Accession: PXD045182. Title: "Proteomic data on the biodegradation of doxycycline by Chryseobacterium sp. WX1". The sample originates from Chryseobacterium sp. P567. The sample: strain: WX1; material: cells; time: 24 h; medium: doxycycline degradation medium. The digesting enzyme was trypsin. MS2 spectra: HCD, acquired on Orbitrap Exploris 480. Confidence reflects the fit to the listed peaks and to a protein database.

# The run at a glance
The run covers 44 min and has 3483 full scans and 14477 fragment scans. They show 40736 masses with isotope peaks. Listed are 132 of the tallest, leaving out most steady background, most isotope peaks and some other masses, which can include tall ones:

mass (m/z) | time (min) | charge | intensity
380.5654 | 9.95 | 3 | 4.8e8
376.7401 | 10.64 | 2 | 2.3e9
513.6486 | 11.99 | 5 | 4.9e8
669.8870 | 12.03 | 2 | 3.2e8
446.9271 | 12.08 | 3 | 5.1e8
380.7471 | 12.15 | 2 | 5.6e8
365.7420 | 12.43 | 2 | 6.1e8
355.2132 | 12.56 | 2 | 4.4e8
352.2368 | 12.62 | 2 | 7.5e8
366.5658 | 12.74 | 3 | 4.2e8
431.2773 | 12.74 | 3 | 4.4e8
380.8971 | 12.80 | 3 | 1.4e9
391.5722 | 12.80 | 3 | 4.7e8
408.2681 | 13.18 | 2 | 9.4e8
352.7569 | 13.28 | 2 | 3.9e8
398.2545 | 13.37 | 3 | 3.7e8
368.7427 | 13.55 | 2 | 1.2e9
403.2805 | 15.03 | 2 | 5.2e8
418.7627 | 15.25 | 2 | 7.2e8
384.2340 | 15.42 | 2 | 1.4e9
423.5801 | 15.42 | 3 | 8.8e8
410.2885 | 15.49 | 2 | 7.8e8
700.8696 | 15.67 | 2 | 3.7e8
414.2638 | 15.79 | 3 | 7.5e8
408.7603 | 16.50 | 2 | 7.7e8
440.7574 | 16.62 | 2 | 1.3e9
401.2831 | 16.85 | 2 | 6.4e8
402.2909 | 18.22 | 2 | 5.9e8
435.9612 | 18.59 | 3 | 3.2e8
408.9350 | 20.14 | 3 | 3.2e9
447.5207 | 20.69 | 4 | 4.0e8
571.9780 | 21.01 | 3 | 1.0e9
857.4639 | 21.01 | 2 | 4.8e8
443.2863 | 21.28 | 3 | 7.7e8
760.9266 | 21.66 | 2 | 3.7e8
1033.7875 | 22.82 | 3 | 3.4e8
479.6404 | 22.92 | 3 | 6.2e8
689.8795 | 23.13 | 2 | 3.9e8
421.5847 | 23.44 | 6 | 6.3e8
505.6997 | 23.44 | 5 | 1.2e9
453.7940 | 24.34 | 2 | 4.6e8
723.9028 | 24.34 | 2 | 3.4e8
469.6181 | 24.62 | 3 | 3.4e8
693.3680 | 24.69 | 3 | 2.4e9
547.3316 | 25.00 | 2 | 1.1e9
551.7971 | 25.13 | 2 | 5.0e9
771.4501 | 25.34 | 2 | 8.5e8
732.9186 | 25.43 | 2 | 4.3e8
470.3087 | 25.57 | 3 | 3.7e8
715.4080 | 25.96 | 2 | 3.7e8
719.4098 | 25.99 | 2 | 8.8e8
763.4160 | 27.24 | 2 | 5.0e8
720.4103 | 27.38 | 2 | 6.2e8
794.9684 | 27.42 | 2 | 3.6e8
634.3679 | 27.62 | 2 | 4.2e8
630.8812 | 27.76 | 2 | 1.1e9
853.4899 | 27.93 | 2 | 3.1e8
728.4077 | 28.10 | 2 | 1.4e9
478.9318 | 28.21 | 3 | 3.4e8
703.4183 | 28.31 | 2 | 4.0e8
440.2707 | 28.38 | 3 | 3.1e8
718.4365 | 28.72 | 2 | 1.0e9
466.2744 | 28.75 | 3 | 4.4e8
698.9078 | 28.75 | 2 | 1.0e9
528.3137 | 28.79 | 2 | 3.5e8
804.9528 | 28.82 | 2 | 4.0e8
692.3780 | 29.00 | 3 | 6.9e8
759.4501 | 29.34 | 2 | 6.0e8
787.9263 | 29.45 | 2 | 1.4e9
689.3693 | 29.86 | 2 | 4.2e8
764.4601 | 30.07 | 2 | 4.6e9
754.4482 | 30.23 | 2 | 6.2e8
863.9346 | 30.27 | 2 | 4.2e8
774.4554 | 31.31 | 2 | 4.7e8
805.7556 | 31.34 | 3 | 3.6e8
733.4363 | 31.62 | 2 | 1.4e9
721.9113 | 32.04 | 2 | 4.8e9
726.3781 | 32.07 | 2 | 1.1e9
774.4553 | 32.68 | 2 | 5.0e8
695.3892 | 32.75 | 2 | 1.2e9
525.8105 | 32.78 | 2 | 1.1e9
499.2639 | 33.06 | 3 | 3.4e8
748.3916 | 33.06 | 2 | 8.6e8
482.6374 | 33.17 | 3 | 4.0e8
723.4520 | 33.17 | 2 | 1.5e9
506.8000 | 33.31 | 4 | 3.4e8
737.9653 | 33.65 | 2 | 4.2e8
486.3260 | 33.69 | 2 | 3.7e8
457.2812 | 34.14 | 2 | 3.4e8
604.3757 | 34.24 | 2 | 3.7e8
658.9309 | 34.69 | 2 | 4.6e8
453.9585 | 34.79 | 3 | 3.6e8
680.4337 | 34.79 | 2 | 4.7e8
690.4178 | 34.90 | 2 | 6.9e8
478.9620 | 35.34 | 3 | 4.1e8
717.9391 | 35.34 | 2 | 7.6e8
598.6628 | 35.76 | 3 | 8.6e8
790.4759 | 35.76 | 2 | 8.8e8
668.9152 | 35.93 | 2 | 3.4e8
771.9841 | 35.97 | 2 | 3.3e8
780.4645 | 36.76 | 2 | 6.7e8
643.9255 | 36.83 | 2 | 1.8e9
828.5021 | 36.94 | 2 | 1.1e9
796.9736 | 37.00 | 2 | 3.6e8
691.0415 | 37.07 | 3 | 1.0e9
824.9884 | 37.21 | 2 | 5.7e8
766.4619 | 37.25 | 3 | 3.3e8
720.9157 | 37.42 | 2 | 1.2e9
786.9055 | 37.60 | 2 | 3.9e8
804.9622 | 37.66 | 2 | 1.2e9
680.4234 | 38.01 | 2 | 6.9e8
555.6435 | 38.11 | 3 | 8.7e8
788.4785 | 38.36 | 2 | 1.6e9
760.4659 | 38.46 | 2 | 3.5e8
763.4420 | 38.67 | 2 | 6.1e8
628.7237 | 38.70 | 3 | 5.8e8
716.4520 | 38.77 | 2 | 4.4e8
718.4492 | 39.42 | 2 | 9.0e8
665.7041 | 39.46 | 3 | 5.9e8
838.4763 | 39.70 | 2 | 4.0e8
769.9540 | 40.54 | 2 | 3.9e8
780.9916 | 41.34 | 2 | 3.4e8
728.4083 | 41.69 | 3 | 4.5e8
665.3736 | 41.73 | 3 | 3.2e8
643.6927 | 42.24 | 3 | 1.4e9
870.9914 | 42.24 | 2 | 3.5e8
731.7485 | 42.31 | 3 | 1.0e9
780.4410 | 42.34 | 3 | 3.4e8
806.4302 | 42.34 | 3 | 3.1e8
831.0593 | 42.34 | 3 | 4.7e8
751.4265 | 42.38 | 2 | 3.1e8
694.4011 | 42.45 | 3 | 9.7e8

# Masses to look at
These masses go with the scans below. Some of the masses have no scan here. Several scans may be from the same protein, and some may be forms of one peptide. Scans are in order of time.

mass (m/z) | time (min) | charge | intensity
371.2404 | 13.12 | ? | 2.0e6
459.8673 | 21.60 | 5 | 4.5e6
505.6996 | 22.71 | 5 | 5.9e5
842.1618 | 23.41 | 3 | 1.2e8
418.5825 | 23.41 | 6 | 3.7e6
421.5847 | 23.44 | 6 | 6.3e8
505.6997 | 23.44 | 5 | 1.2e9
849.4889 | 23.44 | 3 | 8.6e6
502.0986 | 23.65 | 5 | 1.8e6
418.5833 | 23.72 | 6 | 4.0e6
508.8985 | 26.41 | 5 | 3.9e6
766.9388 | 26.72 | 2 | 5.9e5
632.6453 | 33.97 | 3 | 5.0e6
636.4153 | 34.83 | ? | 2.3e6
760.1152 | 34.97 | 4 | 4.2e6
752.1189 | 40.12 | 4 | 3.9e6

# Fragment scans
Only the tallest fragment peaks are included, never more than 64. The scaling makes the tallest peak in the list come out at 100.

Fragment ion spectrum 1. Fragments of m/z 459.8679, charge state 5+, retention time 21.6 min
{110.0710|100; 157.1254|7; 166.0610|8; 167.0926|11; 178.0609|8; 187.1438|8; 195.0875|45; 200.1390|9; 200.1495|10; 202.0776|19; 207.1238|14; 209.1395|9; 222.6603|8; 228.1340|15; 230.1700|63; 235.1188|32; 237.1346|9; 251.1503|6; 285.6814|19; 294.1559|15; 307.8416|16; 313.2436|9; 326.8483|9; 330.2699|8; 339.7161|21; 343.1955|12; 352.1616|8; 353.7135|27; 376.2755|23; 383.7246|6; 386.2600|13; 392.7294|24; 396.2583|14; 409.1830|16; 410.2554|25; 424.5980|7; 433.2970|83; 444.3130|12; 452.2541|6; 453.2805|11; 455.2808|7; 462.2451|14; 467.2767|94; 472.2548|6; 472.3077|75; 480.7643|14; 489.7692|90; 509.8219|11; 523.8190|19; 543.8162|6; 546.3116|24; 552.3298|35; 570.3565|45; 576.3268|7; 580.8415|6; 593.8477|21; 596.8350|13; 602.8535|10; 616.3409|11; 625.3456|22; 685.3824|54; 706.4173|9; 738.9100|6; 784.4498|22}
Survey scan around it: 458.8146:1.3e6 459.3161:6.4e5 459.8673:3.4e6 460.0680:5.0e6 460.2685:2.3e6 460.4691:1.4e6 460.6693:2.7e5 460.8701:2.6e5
Fragment annotation:
m/z 110.0710: immonium H
m/z 167.0926: internal-GH-CO
m/z 195.0875: internal-GH
m/z 200.1390: internal-LN-CO
m/z 207.1238: internal-PH-CO
m/z 209.1395: internal-HV-CO
m/z 228.1340: internal-LN
m/z 230.1700: intact tag
m/z 235.1188: internal-PH
m/z 237.1346: internal-HV
m/z 251.1503: internal-HL
m/z 285.6814: y3++
m/z 294.1559: internal-GHV
m/z 307.8416: y6+++
m/z 326.8483: y7+++
m/z 343.1955: y4++
m/z 352.1616: internal-HVD
m/z 353.7135: b4++
m/z 376.2755: y1+
m/z 383.7246: y5-H2O++
m/z 392.7294: y5++
m/z 409.1830: internal-GHVD
m/z 410.2554: b5++
m/z 433.2970: y2+
m/z 444.3130: a2+
m/z 452.2541: y6-H2O++
m/z 455.2808: b2-NH3+
m/z 462.2451: internal-PHLN
m/z 467.2767: b6++
m/z 472.3077: b2+
m/z 480.7643: y7-H2O++
m/z 489.7692: y7++
m/z 523.8190: b7++
m/z 543.8162: b8-NH3++
m/z 546.3116: y8++
m/z 552.3298: b8++
m/z 570.3565: y3+
m/z 576.3268: y14+++
m/z 593.8477: b9-H2O++
m/z 596.8350: y9++
m/z 602.8535: b9++
m/z 616.3409: y10-H2O++
m/z 625.3456: y10++
m/z 685.3824: y4+
m/z 706.4173: b4+
m/z 738.9100: y12++
m/z 784.4498: y5+
Rank 1: NK(+229.16)PHLNIGTIGHVDHGK(+229.16)
ID confidence: high, 99%

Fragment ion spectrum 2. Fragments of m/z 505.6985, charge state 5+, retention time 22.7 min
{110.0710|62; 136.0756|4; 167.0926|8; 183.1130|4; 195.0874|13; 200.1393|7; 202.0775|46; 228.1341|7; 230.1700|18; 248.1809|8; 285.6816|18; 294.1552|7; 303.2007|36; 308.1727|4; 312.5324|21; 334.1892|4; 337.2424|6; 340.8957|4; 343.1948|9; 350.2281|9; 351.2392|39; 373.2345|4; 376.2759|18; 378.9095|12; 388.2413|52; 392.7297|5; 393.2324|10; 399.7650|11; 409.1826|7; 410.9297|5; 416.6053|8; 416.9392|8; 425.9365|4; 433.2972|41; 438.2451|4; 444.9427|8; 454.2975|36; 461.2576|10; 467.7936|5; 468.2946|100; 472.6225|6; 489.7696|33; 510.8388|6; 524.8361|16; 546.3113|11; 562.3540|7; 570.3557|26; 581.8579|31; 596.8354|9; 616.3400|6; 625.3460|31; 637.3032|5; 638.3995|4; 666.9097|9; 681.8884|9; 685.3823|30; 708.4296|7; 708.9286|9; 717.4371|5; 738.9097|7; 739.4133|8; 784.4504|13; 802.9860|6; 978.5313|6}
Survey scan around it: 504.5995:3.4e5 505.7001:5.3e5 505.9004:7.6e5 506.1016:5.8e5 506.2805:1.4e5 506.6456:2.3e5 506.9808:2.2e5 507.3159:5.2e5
Compared with scan 1, this peptide measures about 229.15 Da heavier. The peaks in common include scan 1's y4++, y5+, y5++, y7++, y8++, y9++, y10++ and y12++. Moved by the same mass, divided by the ion's charge: that scan's b4++ to 468.2946, b5++ to 524.8361, b6++ to 581.8579, b7++ to 638.3995, b8++ to 666.9097.
Fragment annotation:
m/z 110.0710: immonium H
m/z 167.0926: internal-GH-CO
m/z 195.0874: internal-GH
m/z 200.1393: internal-LN-CO
m/z 228.1341: internal-LN
m/z 230.1700: intact tag
m/z 285.6816: y3++
m/z 294.1552: internal-GHV
m/z 308.1727: internal-IGH
m/z 312.5324: b4+++
m/z 334.1892: y4-H2O++
m/z 343.1948: y4++
m/z 350.2281: b5+++
m/z 351.2392: b2++
m/z 376.2759: y1+
m/z 388.2413: b6+++
m/z 392.7297: y5++
m/z 399.7650: b3++
m/z 409.1826: internal-GHVD
m/z 425.9365: b7+++
m/z 433.2972: y2+
m/z 444.9427: b8+++
m/z 461.2576: y6++
m/z 468.2946: b4++
m/z 489.7696: y7++
m/z 524.8361: b5++
m/z 546.3113: y8++
m/z 570.3557: y3+
m/z 581.8579: b6++
m/z 596.8354: y9++
m/z 616.3400: y10-H2O++
m/z 625.3460: y10++
m/z 638.3995: b7++
m/z 666.9097: b8++
m/z 681.8884: y11++
m/z 685.3823: y4+
m/z 708.4296: b9-H2O++
m/z 708.9286: b9-NH3++
m/z 717.4371: b9++
m/z 738.9097: y12++
m/z 739.4133: y12++ M+1
m/z 784.4504: y5+
m/z 978.5313: y7+
Rank 1: (+229.16)-NK(+229.16)PHLNIGTIGHVDHGK(+229.16)
ID confidence: high, 99%

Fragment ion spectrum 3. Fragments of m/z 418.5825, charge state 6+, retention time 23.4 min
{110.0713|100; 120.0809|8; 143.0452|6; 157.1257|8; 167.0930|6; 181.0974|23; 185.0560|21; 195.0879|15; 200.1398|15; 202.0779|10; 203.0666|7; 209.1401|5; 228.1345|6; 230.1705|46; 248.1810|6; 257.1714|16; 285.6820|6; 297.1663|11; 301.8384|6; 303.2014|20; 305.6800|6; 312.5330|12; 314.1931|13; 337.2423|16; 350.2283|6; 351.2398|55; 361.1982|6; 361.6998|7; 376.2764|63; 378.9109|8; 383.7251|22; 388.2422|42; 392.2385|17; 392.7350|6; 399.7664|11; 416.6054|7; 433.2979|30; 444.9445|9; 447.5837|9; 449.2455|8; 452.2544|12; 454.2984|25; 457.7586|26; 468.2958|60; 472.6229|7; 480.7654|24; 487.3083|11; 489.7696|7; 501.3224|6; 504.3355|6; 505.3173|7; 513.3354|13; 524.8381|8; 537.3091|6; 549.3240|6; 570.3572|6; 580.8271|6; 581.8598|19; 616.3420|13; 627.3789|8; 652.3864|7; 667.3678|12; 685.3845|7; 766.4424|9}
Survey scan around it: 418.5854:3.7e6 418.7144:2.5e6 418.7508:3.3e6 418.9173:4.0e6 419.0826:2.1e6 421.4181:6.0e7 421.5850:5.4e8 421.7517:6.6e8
Fragment annotation: none made
Rank 1: unknown

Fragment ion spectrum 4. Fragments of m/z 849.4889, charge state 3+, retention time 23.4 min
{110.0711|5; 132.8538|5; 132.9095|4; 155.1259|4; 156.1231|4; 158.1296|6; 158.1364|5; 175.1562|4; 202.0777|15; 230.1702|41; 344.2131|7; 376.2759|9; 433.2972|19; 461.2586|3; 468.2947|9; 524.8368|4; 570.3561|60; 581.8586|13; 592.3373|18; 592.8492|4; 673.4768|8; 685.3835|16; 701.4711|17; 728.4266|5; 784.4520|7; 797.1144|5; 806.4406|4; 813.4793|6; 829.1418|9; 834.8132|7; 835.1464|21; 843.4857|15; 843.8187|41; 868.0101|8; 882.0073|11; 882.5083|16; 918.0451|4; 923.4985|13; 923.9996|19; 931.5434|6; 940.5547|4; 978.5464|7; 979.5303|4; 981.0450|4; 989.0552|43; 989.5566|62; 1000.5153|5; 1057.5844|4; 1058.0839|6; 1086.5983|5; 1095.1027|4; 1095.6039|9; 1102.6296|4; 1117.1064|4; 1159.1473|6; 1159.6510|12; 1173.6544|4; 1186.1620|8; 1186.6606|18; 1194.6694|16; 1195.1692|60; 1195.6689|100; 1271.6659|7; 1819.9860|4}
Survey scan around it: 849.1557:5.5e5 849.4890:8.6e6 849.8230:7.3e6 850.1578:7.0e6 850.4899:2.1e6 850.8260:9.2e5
Fragment annotation: none made
Rank 1: unknown

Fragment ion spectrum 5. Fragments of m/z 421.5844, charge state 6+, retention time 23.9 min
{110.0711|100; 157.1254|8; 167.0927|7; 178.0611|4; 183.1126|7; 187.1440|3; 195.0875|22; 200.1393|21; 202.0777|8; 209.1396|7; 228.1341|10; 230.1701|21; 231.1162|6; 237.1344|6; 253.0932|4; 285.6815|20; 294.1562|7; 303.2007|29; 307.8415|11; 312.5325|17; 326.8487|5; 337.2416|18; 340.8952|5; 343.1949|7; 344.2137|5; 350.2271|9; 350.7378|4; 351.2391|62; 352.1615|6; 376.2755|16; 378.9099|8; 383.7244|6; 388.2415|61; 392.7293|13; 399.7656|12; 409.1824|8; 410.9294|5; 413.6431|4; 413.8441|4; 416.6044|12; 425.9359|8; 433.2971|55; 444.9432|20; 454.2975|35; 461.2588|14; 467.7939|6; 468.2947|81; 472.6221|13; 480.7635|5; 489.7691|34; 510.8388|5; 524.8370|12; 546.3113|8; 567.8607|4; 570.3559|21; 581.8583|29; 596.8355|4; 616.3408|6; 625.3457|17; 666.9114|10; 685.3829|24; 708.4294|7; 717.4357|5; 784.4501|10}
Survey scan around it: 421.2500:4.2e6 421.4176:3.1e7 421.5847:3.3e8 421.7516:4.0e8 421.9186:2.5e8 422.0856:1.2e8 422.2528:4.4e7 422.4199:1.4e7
Same neutral mass as scan 2, at another charge. Recurring here: scan 2's y4++, y5+, y5++, y6++, y7++, y8++, y9++ and y10++.
Fragment annotation:
m/z 110.0711: immonium H
m/z 167.0927: internal-GH-CO
m/z 195.0875: internal-GH
m/z 200.1393: internal-LN-CO
m/z 209.1396: internal-HV-CO
m/z 228.1341: internal-LN
m/z 230.1701: intact tag
m/z 237.1344: internal-HV
m/z 253.0932: internal-DH
m/z 285.6815: y3++
m/z 294.1562: internal-GHV
m/z 307.8415: y6+++
m/z 312.5325: b4+++
m/z 326.8487: y7+++
m/z 343.1949: y4++
m/z 344.2137: b1+
m/z 350.2271: b5+++
m/z 351.2391: b2++
m/z 352.1615: internal-HVD
m/z 376.2755: y1+
m/z 383.7244: y5-H2O++
m/z 388.2415: b6+++
m/z 392.7293: y5++
m/z 399.7656: b3++
m/z 409.1824: internal-GHVD
m/z 425.9359: b7+++
m/z 433.2971: y2+
m/z 444.9432: b8+++
m/z 461.2588: y6++
m/z 468.2947: b4++
m/z 480.7635: y7-H2O++
m/z 489.7691: y7++
m/z 524.8370: b5++
m/z 546.3113: y8++
m/z 570.3559: y3+
m/z 581.8583: b6++
m/z 596.8355: y9++
m/z 616.3408: y10-H2O++
m/z 625.3457: y10++
m/z 666.9114: b8++
m/z 685.3829: y4+
m/z 708.4294: b9-H2O++
m/z 717.4357: b9++
m/z 784.4501: y5+
Rank 1: (+229.16)-NK(+229.16)PHLNIGTIGHVDHGK(+229.16)
ID confidence: high, 99%

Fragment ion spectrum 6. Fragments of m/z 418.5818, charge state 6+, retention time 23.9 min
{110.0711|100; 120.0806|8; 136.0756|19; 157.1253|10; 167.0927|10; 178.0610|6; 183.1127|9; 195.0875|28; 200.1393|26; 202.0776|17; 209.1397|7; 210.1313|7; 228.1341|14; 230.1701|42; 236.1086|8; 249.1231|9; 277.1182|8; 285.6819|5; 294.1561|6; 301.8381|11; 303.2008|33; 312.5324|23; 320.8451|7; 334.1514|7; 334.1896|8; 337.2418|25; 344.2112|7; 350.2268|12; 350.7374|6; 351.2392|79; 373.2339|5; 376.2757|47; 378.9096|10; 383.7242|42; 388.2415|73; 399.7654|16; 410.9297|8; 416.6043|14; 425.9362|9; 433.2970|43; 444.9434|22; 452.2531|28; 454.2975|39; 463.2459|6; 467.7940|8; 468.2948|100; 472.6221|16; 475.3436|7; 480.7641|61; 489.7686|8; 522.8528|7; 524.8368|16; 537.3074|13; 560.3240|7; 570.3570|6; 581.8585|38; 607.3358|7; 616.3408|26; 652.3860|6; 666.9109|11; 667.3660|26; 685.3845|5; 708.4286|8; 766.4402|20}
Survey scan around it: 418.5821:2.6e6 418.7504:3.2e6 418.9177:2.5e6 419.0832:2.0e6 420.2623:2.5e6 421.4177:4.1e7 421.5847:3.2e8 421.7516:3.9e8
Against scan 2, this peptide measures about 18.01 Da lighter. Recurring here: that scan's b6+++, b7+++, b8++, b8+++, y1+, y2+, y3+ and y3++. Moved by the same mass, divided by the ion's charge: that scan's y4+ to 667.3660, y4++ to 334.1896, y5+ to 766.4402, y5++ to 383.7242, y6++ to 452.2531.
Fragment annotation:
m/z 110.0711: immonium H
m/z 167.0927: internal-GH-CO
m/z 195.0875: internal-GH
m/z 200.1393: internal-LN-CO
m/z 228.1341: internal-LN
m/z 230.1701: intact tag
m/z 285.6819: y3++
m/z 294.1561: internal-GHV
m/z 301.8381: y6+++
m/z 312.5324: b4+++
m/z 320.8451: y7+++
m/z 334.1514: internal-HVD(-18.01)
m/z 334.1896: y4++
m/z 344.2112: b1+
m/z 350.2268: b5+++
m/z 351.2392: b2++
m/z 376.2757: y1+
m/z 383.7242: y5++
m/z 388.2415: b6+++
m/z 399.7654: b3++
m/z 425.9362: b7+++
m/z 433.2970: y2+
m/z 444.9434: b8+++
m/z 452.2531: y6++
m/z 468.2948: b4++
m/z 480.7641: y7++
m/z 524.8368: b5++
m/z 537.3074: y8++
m/z 570.3570: y3+
m/z 581.8585: b6++
m/z 607.3358: y10-H2O++
m/z 616.3408: y10++
m/z 666.9109: b8++
m/z 667.3660: y4+
m/z 708.4286: b9-H2O++
m/z 766.4402: y5+
Rank 1: (+229.16)-NK(+229.16)PHLNIGTIGHVD(-18.01)HGK(+229.16)
ID confidence: fairly high, 90%

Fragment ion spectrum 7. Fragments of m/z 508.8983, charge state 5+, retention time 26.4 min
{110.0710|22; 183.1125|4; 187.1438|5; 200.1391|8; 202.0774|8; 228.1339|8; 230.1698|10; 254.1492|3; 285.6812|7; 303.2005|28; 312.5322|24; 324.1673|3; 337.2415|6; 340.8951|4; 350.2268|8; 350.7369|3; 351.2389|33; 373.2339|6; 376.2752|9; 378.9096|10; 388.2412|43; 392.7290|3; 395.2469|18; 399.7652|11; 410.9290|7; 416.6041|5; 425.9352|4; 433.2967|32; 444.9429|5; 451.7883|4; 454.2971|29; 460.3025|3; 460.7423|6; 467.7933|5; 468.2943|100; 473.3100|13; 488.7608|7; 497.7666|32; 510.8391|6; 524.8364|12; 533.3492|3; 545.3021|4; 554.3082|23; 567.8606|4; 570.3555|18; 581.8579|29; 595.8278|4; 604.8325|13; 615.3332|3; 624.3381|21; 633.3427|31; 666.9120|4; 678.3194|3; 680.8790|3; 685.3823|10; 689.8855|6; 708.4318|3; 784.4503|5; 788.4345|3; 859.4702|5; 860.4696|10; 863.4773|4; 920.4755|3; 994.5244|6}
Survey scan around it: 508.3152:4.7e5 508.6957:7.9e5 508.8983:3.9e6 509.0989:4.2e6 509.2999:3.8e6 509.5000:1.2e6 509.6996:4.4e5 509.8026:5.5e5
Relative to scan 5, this peptide measures about 15.99 Da heavier. Shared peaks include that scan's b8+++, y1+, y2+, y3+, y3++, y4+, y5+ and y5++. Shifted by that mass, divided by the ion's charge: that scan's y7++ to 497.7666, y8++ to 554.3082, y9++ to 604.8325, y10++ to 633.3427.
Fragment annotation:
m/z 110.0710: immonium H
m/z 200.1391: internal-LN-CO
m/z 228.1339: internal-LN
m/z 230.1698: intact tag
m/z 285.6812: y3++
m/z 312.5322: b4+++
m/z 324.1673: internal-IGH(+15.99)
m/z 350.2268: b5+++
m/z 351.2389: b2++
m/z 376.2752: y1+
m/z 388.2412: b6+++
m/z 392.7290: y5++
m/z 399.7652: b3++
m/z 425.9352: b7+++
m/z 433.2967: y2+
m/z 444.9429: b8+++
m/z 460.7423: y6-NH3++
m/z 468.2943: b4++
m/z 488.7608: y7-H2O++
m/z 497.7666: y7++
m/z 524.8364: b5++
m/z 545.3021: y8-H2O++
m/z 554.3082: y8++
m/z 570.3555: y3+
m/z 581.8579: b6++
m/z 595.8278: y9-H2O++
m/z 604.8325: y9++
m/z 624.3381: y10-H2O++
m/z 633.3427: y10++
m/z 666.9120: b8++
m/z 680.8790: y11-H2O++
m/z 685.3823: y4+
m/z 689.8855: y11++
m/z 708.4318: b9-H2O++
m/z 784.4503: y5+
m/z 920.4755: y6-NH3+
m/z 994.5244: y7+
Rank 1: (+229.16)-NK(+229.16)PHLNIGTIGH(+15.99)VDHGK(+229.16)
ID confidence: medium, 75%

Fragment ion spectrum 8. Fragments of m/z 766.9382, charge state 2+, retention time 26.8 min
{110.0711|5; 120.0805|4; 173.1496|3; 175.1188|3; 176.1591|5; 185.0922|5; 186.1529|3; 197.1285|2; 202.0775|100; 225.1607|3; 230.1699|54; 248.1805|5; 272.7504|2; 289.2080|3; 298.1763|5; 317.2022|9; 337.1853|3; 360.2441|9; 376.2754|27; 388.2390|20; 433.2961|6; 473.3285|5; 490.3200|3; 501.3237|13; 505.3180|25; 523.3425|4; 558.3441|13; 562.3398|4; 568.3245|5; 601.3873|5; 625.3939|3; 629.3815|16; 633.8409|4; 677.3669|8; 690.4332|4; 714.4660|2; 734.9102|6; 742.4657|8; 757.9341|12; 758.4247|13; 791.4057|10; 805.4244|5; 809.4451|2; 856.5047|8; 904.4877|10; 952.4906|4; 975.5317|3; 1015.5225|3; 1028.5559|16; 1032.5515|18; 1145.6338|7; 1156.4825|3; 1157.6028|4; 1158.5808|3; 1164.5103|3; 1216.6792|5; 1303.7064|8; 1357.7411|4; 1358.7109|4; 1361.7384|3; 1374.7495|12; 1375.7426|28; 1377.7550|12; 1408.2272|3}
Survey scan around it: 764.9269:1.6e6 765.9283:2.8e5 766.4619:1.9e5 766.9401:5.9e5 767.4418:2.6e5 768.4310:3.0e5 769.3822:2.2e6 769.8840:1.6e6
Fragment annotation:
m/z 230.1699: intact tag
m/z 289.2080: a1+
m/z 317.2022: b1+
m/z 360.2441: a2+
m/z 376.2754: y1+
m/z 388.2390: b2+
m/z 473.3285: a3+
m/z 501.3237: b3+
m/z 505.3180: y2+
m/z 558.3441: b4+
m/z 601.3873: a5+
m/z 629.3815: b5+
m/z 677.3669: y4+
m/z 714.4660: a6+
m/z 742.4657: b6+
m/z 757.9341: p-H2O++
m/z 758.4247: p-NH3++
m/z 791.4057: y5+
m/z 856.5047: b7+
m/z 904.4877: y6+
m/z 975.5317: y7+
m/z 1015.5225: y8-NH3+
m/z 1028.5559: b9+
m/z 1032.5515: y8+
m/z 1145.6338: y9+
m/z 1157.6028: b10+
m/z 1216.6792: y10+
Rank 1: (+229.16)-SALGALNGDEK(+229.16)
ID confidence: high, 99%

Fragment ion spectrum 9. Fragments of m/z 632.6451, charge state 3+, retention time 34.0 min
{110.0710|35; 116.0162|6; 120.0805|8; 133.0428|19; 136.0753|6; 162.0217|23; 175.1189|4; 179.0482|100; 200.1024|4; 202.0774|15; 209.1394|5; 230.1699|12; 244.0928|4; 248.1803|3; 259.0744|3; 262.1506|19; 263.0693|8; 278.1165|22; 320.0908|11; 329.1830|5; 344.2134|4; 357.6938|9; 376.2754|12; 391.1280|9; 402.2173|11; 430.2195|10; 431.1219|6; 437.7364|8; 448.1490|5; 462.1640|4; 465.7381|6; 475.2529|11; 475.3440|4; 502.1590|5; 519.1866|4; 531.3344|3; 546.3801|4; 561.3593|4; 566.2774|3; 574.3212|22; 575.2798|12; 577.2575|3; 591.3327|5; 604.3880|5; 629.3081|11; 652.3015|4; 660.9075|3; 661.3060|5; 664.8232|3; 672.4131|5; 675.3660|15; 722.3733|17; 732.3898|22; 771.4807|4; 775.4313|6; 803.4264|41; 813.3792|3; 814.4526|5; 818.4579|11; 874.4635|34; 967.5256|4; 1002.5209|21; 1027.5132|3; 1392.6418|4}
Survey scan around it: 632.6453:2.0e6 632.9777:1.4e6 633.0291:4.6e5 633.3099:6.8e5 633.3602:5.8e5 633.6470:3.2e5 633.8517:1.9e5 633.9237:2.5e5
Fragment annotation:
m/z 133.0428: immonium C(cam)
m/z 179.0482: y1+
m/z 200.1024: internal-AQ
m/z 230.1699: intact tag
m/z 244.0928: internal-DGA
m/z 263.0693: internal-M(+15.99)D
m/z 278.1165: y2+
m/z 320.0908: internal-M(+15.99)DG
m/z 329.1830: internal-VTGA
m/z 344.2134: b1+
m/z 391.1280: internal-QM(+15.99)D
m/z 448.1490: internal-QM(+15.99)DG
m/z 462.1640: internal-AQM(+15.99)D
m/z 475.2529: b2+
m/z 574.3212: b3+
m/z 675.3660: b4+
m/z 732.3898: b5+
m/z 775.4313: a6+
m/z 803.4264: b6+
m/z 874.4635: b7+
m/z 1002.5209: b8+
m/z 1392.6418: b12+
Rank 1: (+229.16)-NMVTGAAQM(+15.99)DGAILVC(+57.02)
ID confidence: high, 99%

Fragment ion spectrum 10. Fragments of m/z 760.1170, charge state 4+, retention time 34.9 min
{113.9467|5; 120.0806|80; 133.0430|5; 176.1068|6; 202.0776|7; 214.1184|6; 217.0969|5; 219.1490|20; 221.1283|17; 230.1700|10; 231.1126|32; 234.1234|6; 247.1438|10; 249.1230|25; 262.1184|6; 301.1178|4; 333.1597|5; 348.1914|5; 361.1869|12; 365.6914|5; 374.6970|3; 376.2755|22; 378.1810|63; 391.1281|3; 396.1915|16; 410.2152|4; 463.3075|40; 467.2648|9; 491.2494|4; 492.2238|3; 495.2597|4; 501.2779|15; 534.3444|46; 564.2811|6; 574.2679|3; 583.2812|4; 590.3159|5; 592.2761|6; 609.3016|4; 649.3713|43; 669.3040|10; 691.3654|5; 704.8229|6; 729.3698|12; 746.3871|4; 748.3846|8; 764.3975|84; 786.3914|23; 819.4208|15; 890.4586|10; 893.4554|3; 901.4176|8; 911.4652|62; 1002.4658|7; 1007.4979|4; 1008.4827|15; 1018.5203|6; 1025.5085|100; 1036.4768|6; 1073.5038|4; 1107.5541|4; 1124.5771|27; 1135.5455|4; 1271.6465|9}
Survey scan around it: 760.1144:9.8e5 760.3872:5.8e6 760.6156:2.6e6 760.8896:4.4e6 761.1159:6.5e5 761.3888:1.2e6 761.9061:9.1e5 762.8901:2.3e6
Fragment annotation:
m/z 133.0430: immonium C(cam)
m/z 230.1700: intact tag
m/z 491.2494: b2+
m/z 501.2779: y4+
m/z 590.3159: b3+
m/z 691.3654: b4+
m/z 729.3698: y6+
m/z 748.3846: b5+
m/z 786.3914: y7+
m/z 819.4208: b6+
m/z 890.4586: b7+
m/z 901.4176: y8+
m/z 1002.4658: y9+
m/z 1018.5203: b8+
m/z 1073.5038: y10+
Rank 1: (+229.16)-NM(+15.99)VTGAAQM(+15.99)DGAILVC(+57.02)AATDGPMPQTR
ID confidence: fairly high, 90%

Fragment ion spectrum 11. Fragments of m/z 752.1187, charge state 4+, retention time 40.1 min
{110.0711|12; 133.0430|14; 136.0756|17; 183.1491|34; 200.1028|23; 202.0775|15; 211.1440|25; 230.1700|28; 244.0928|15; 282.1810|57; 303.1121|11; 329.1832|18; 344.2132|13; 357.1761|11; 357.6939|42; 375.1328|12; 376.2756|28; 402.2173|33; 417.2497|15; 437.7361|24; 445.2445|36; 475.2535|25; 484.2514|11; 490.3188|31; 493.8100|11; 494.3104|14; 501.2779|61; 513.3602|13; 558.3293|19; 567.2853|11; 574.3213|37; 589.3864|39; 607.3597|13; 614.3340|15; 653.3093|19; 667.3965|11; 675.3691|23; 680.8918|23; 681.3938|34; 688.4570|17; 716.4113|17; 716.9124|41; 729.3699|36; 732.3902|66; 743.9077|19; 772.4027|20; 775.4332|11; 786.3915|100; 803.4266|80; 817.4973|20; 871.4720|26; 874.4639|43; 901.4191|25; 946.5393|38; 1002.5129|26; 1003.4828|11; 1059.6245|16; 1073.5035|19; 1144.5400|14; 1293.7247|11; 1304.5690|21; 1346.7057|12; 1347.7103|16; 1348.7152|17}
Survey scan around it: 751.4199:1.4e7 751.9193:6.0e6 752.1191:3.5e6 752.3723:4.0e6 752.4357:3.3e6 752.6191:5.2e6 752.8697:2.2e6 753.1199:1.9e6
Compared with scan 10, the neutral mass is about 31.99 Da lighter. Recurring here: scan 10's y4+, y6+, y7+, y8+ and y10+.
Fragment annotation:
m/z 133.0430: immonium C(cam)
m/z 200.1028: internal-GAA
m/z 230.1700: intact tag
m/z 244.0928: internal-DGA
m/z 303.1121: internal-C(+57.02)AA
m/z 329.1832: internal-VTGA
m/z 344.2132: b1+
m/z 357.1761: internal-DGAI
m/z 375.1328: internal-QMD
m/z 475.2535: b2+
m/z 484.2514: y4-NH3+
m/z 501.2779: y4+
m/z 574.3213: b3+
m/z 675.3691: b4+
m/z 729.3699: y6+
m/z 732.3902: b5+
m/z 775.4332: a6+
m/z 786.3915: y7+
m/z 803.4266: b6+
m/z 874.4639: b7+
m/z 901.4191: y8+
m/z 1073.5035: y10+
m/z 1144.5400: y11+
m/z 1304.5690: y12+
Rank 1: (+229.16)-NMVTGAAQMDGAILVC(+57.02)AATDGPMPQTR
ID confidence: high, 99%

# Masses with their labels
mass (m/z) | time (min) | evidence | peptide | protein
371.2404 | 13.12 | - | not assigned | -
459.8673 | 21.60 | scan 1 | NK(+229.16)PHLNIGTIGHVDHGK(+229.16) | tuf
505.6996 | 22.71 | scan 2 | (+229.16)-NK(+229.16)PHLNIGTIGHVDHGK(+229.16) | tuf
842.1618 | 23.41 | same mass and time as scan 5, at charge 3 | (+229.16)-NK(+229.16)PHLNIGTIGHVDHGK(+229.16) | tuf
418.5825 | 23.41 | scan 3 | not assigned | -
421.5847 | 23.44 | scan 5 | (+229.16)-NK(+229.16)PHLNIGTIGHVDHGK(+229.16) | tuf
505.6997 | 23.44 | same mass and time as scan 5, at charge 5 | (+229.16)-NK(+229.16)PHLNIGTIGHVDHGK(+229.16) | tuf
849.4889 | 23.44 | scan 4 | not assigned | -
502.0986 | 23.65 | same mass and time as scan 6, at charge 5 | (+229.16)-NK(+229.16)PHLNIGTIGHVD(-18.01)HGK(+229.16) | tuf
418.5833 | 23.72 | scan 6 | (+229.16)-NK(+229.16)PHLNIGTIGHVD(-18.01)HGK(+229.16) | tuf
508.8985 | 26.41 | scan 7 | (+229.16)-NK(+229.16)PHLNIGTIGH(+15.99)VDHGK(+229.16) (uncertain) | tuf, if the peptide is right
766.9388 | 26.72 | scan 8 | (+229.16)-SALGALNGDEK(+229.16) | tuf
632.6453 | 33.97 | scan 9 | (+229.16)-NMVTGAAQM(+15.99)DGAILVC(+57.02) | tuf
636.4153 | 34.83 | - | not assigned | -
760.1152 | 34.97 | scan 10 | (+229.16)-NM(+15.99)VTGAAQM(+15.99)DGAILVC(+57.02)AATDGPMPQTR | tuf
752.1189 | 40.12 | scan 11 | (+229.16)-NMVTGAAQMDGAILVC(+57.02)AATDGPMPQTR | tuf

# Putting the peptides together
- Scans 1, 2, 5, 6, 8, 9, 10 and 11: 4 peptides of Elongation factor Tu (tuf, A0A411DI46, Chryseobacterium indologenes). These scans cover residues 9-25, 91-117 and 174-184 of its 395 residues. Scan 7 may belong here too.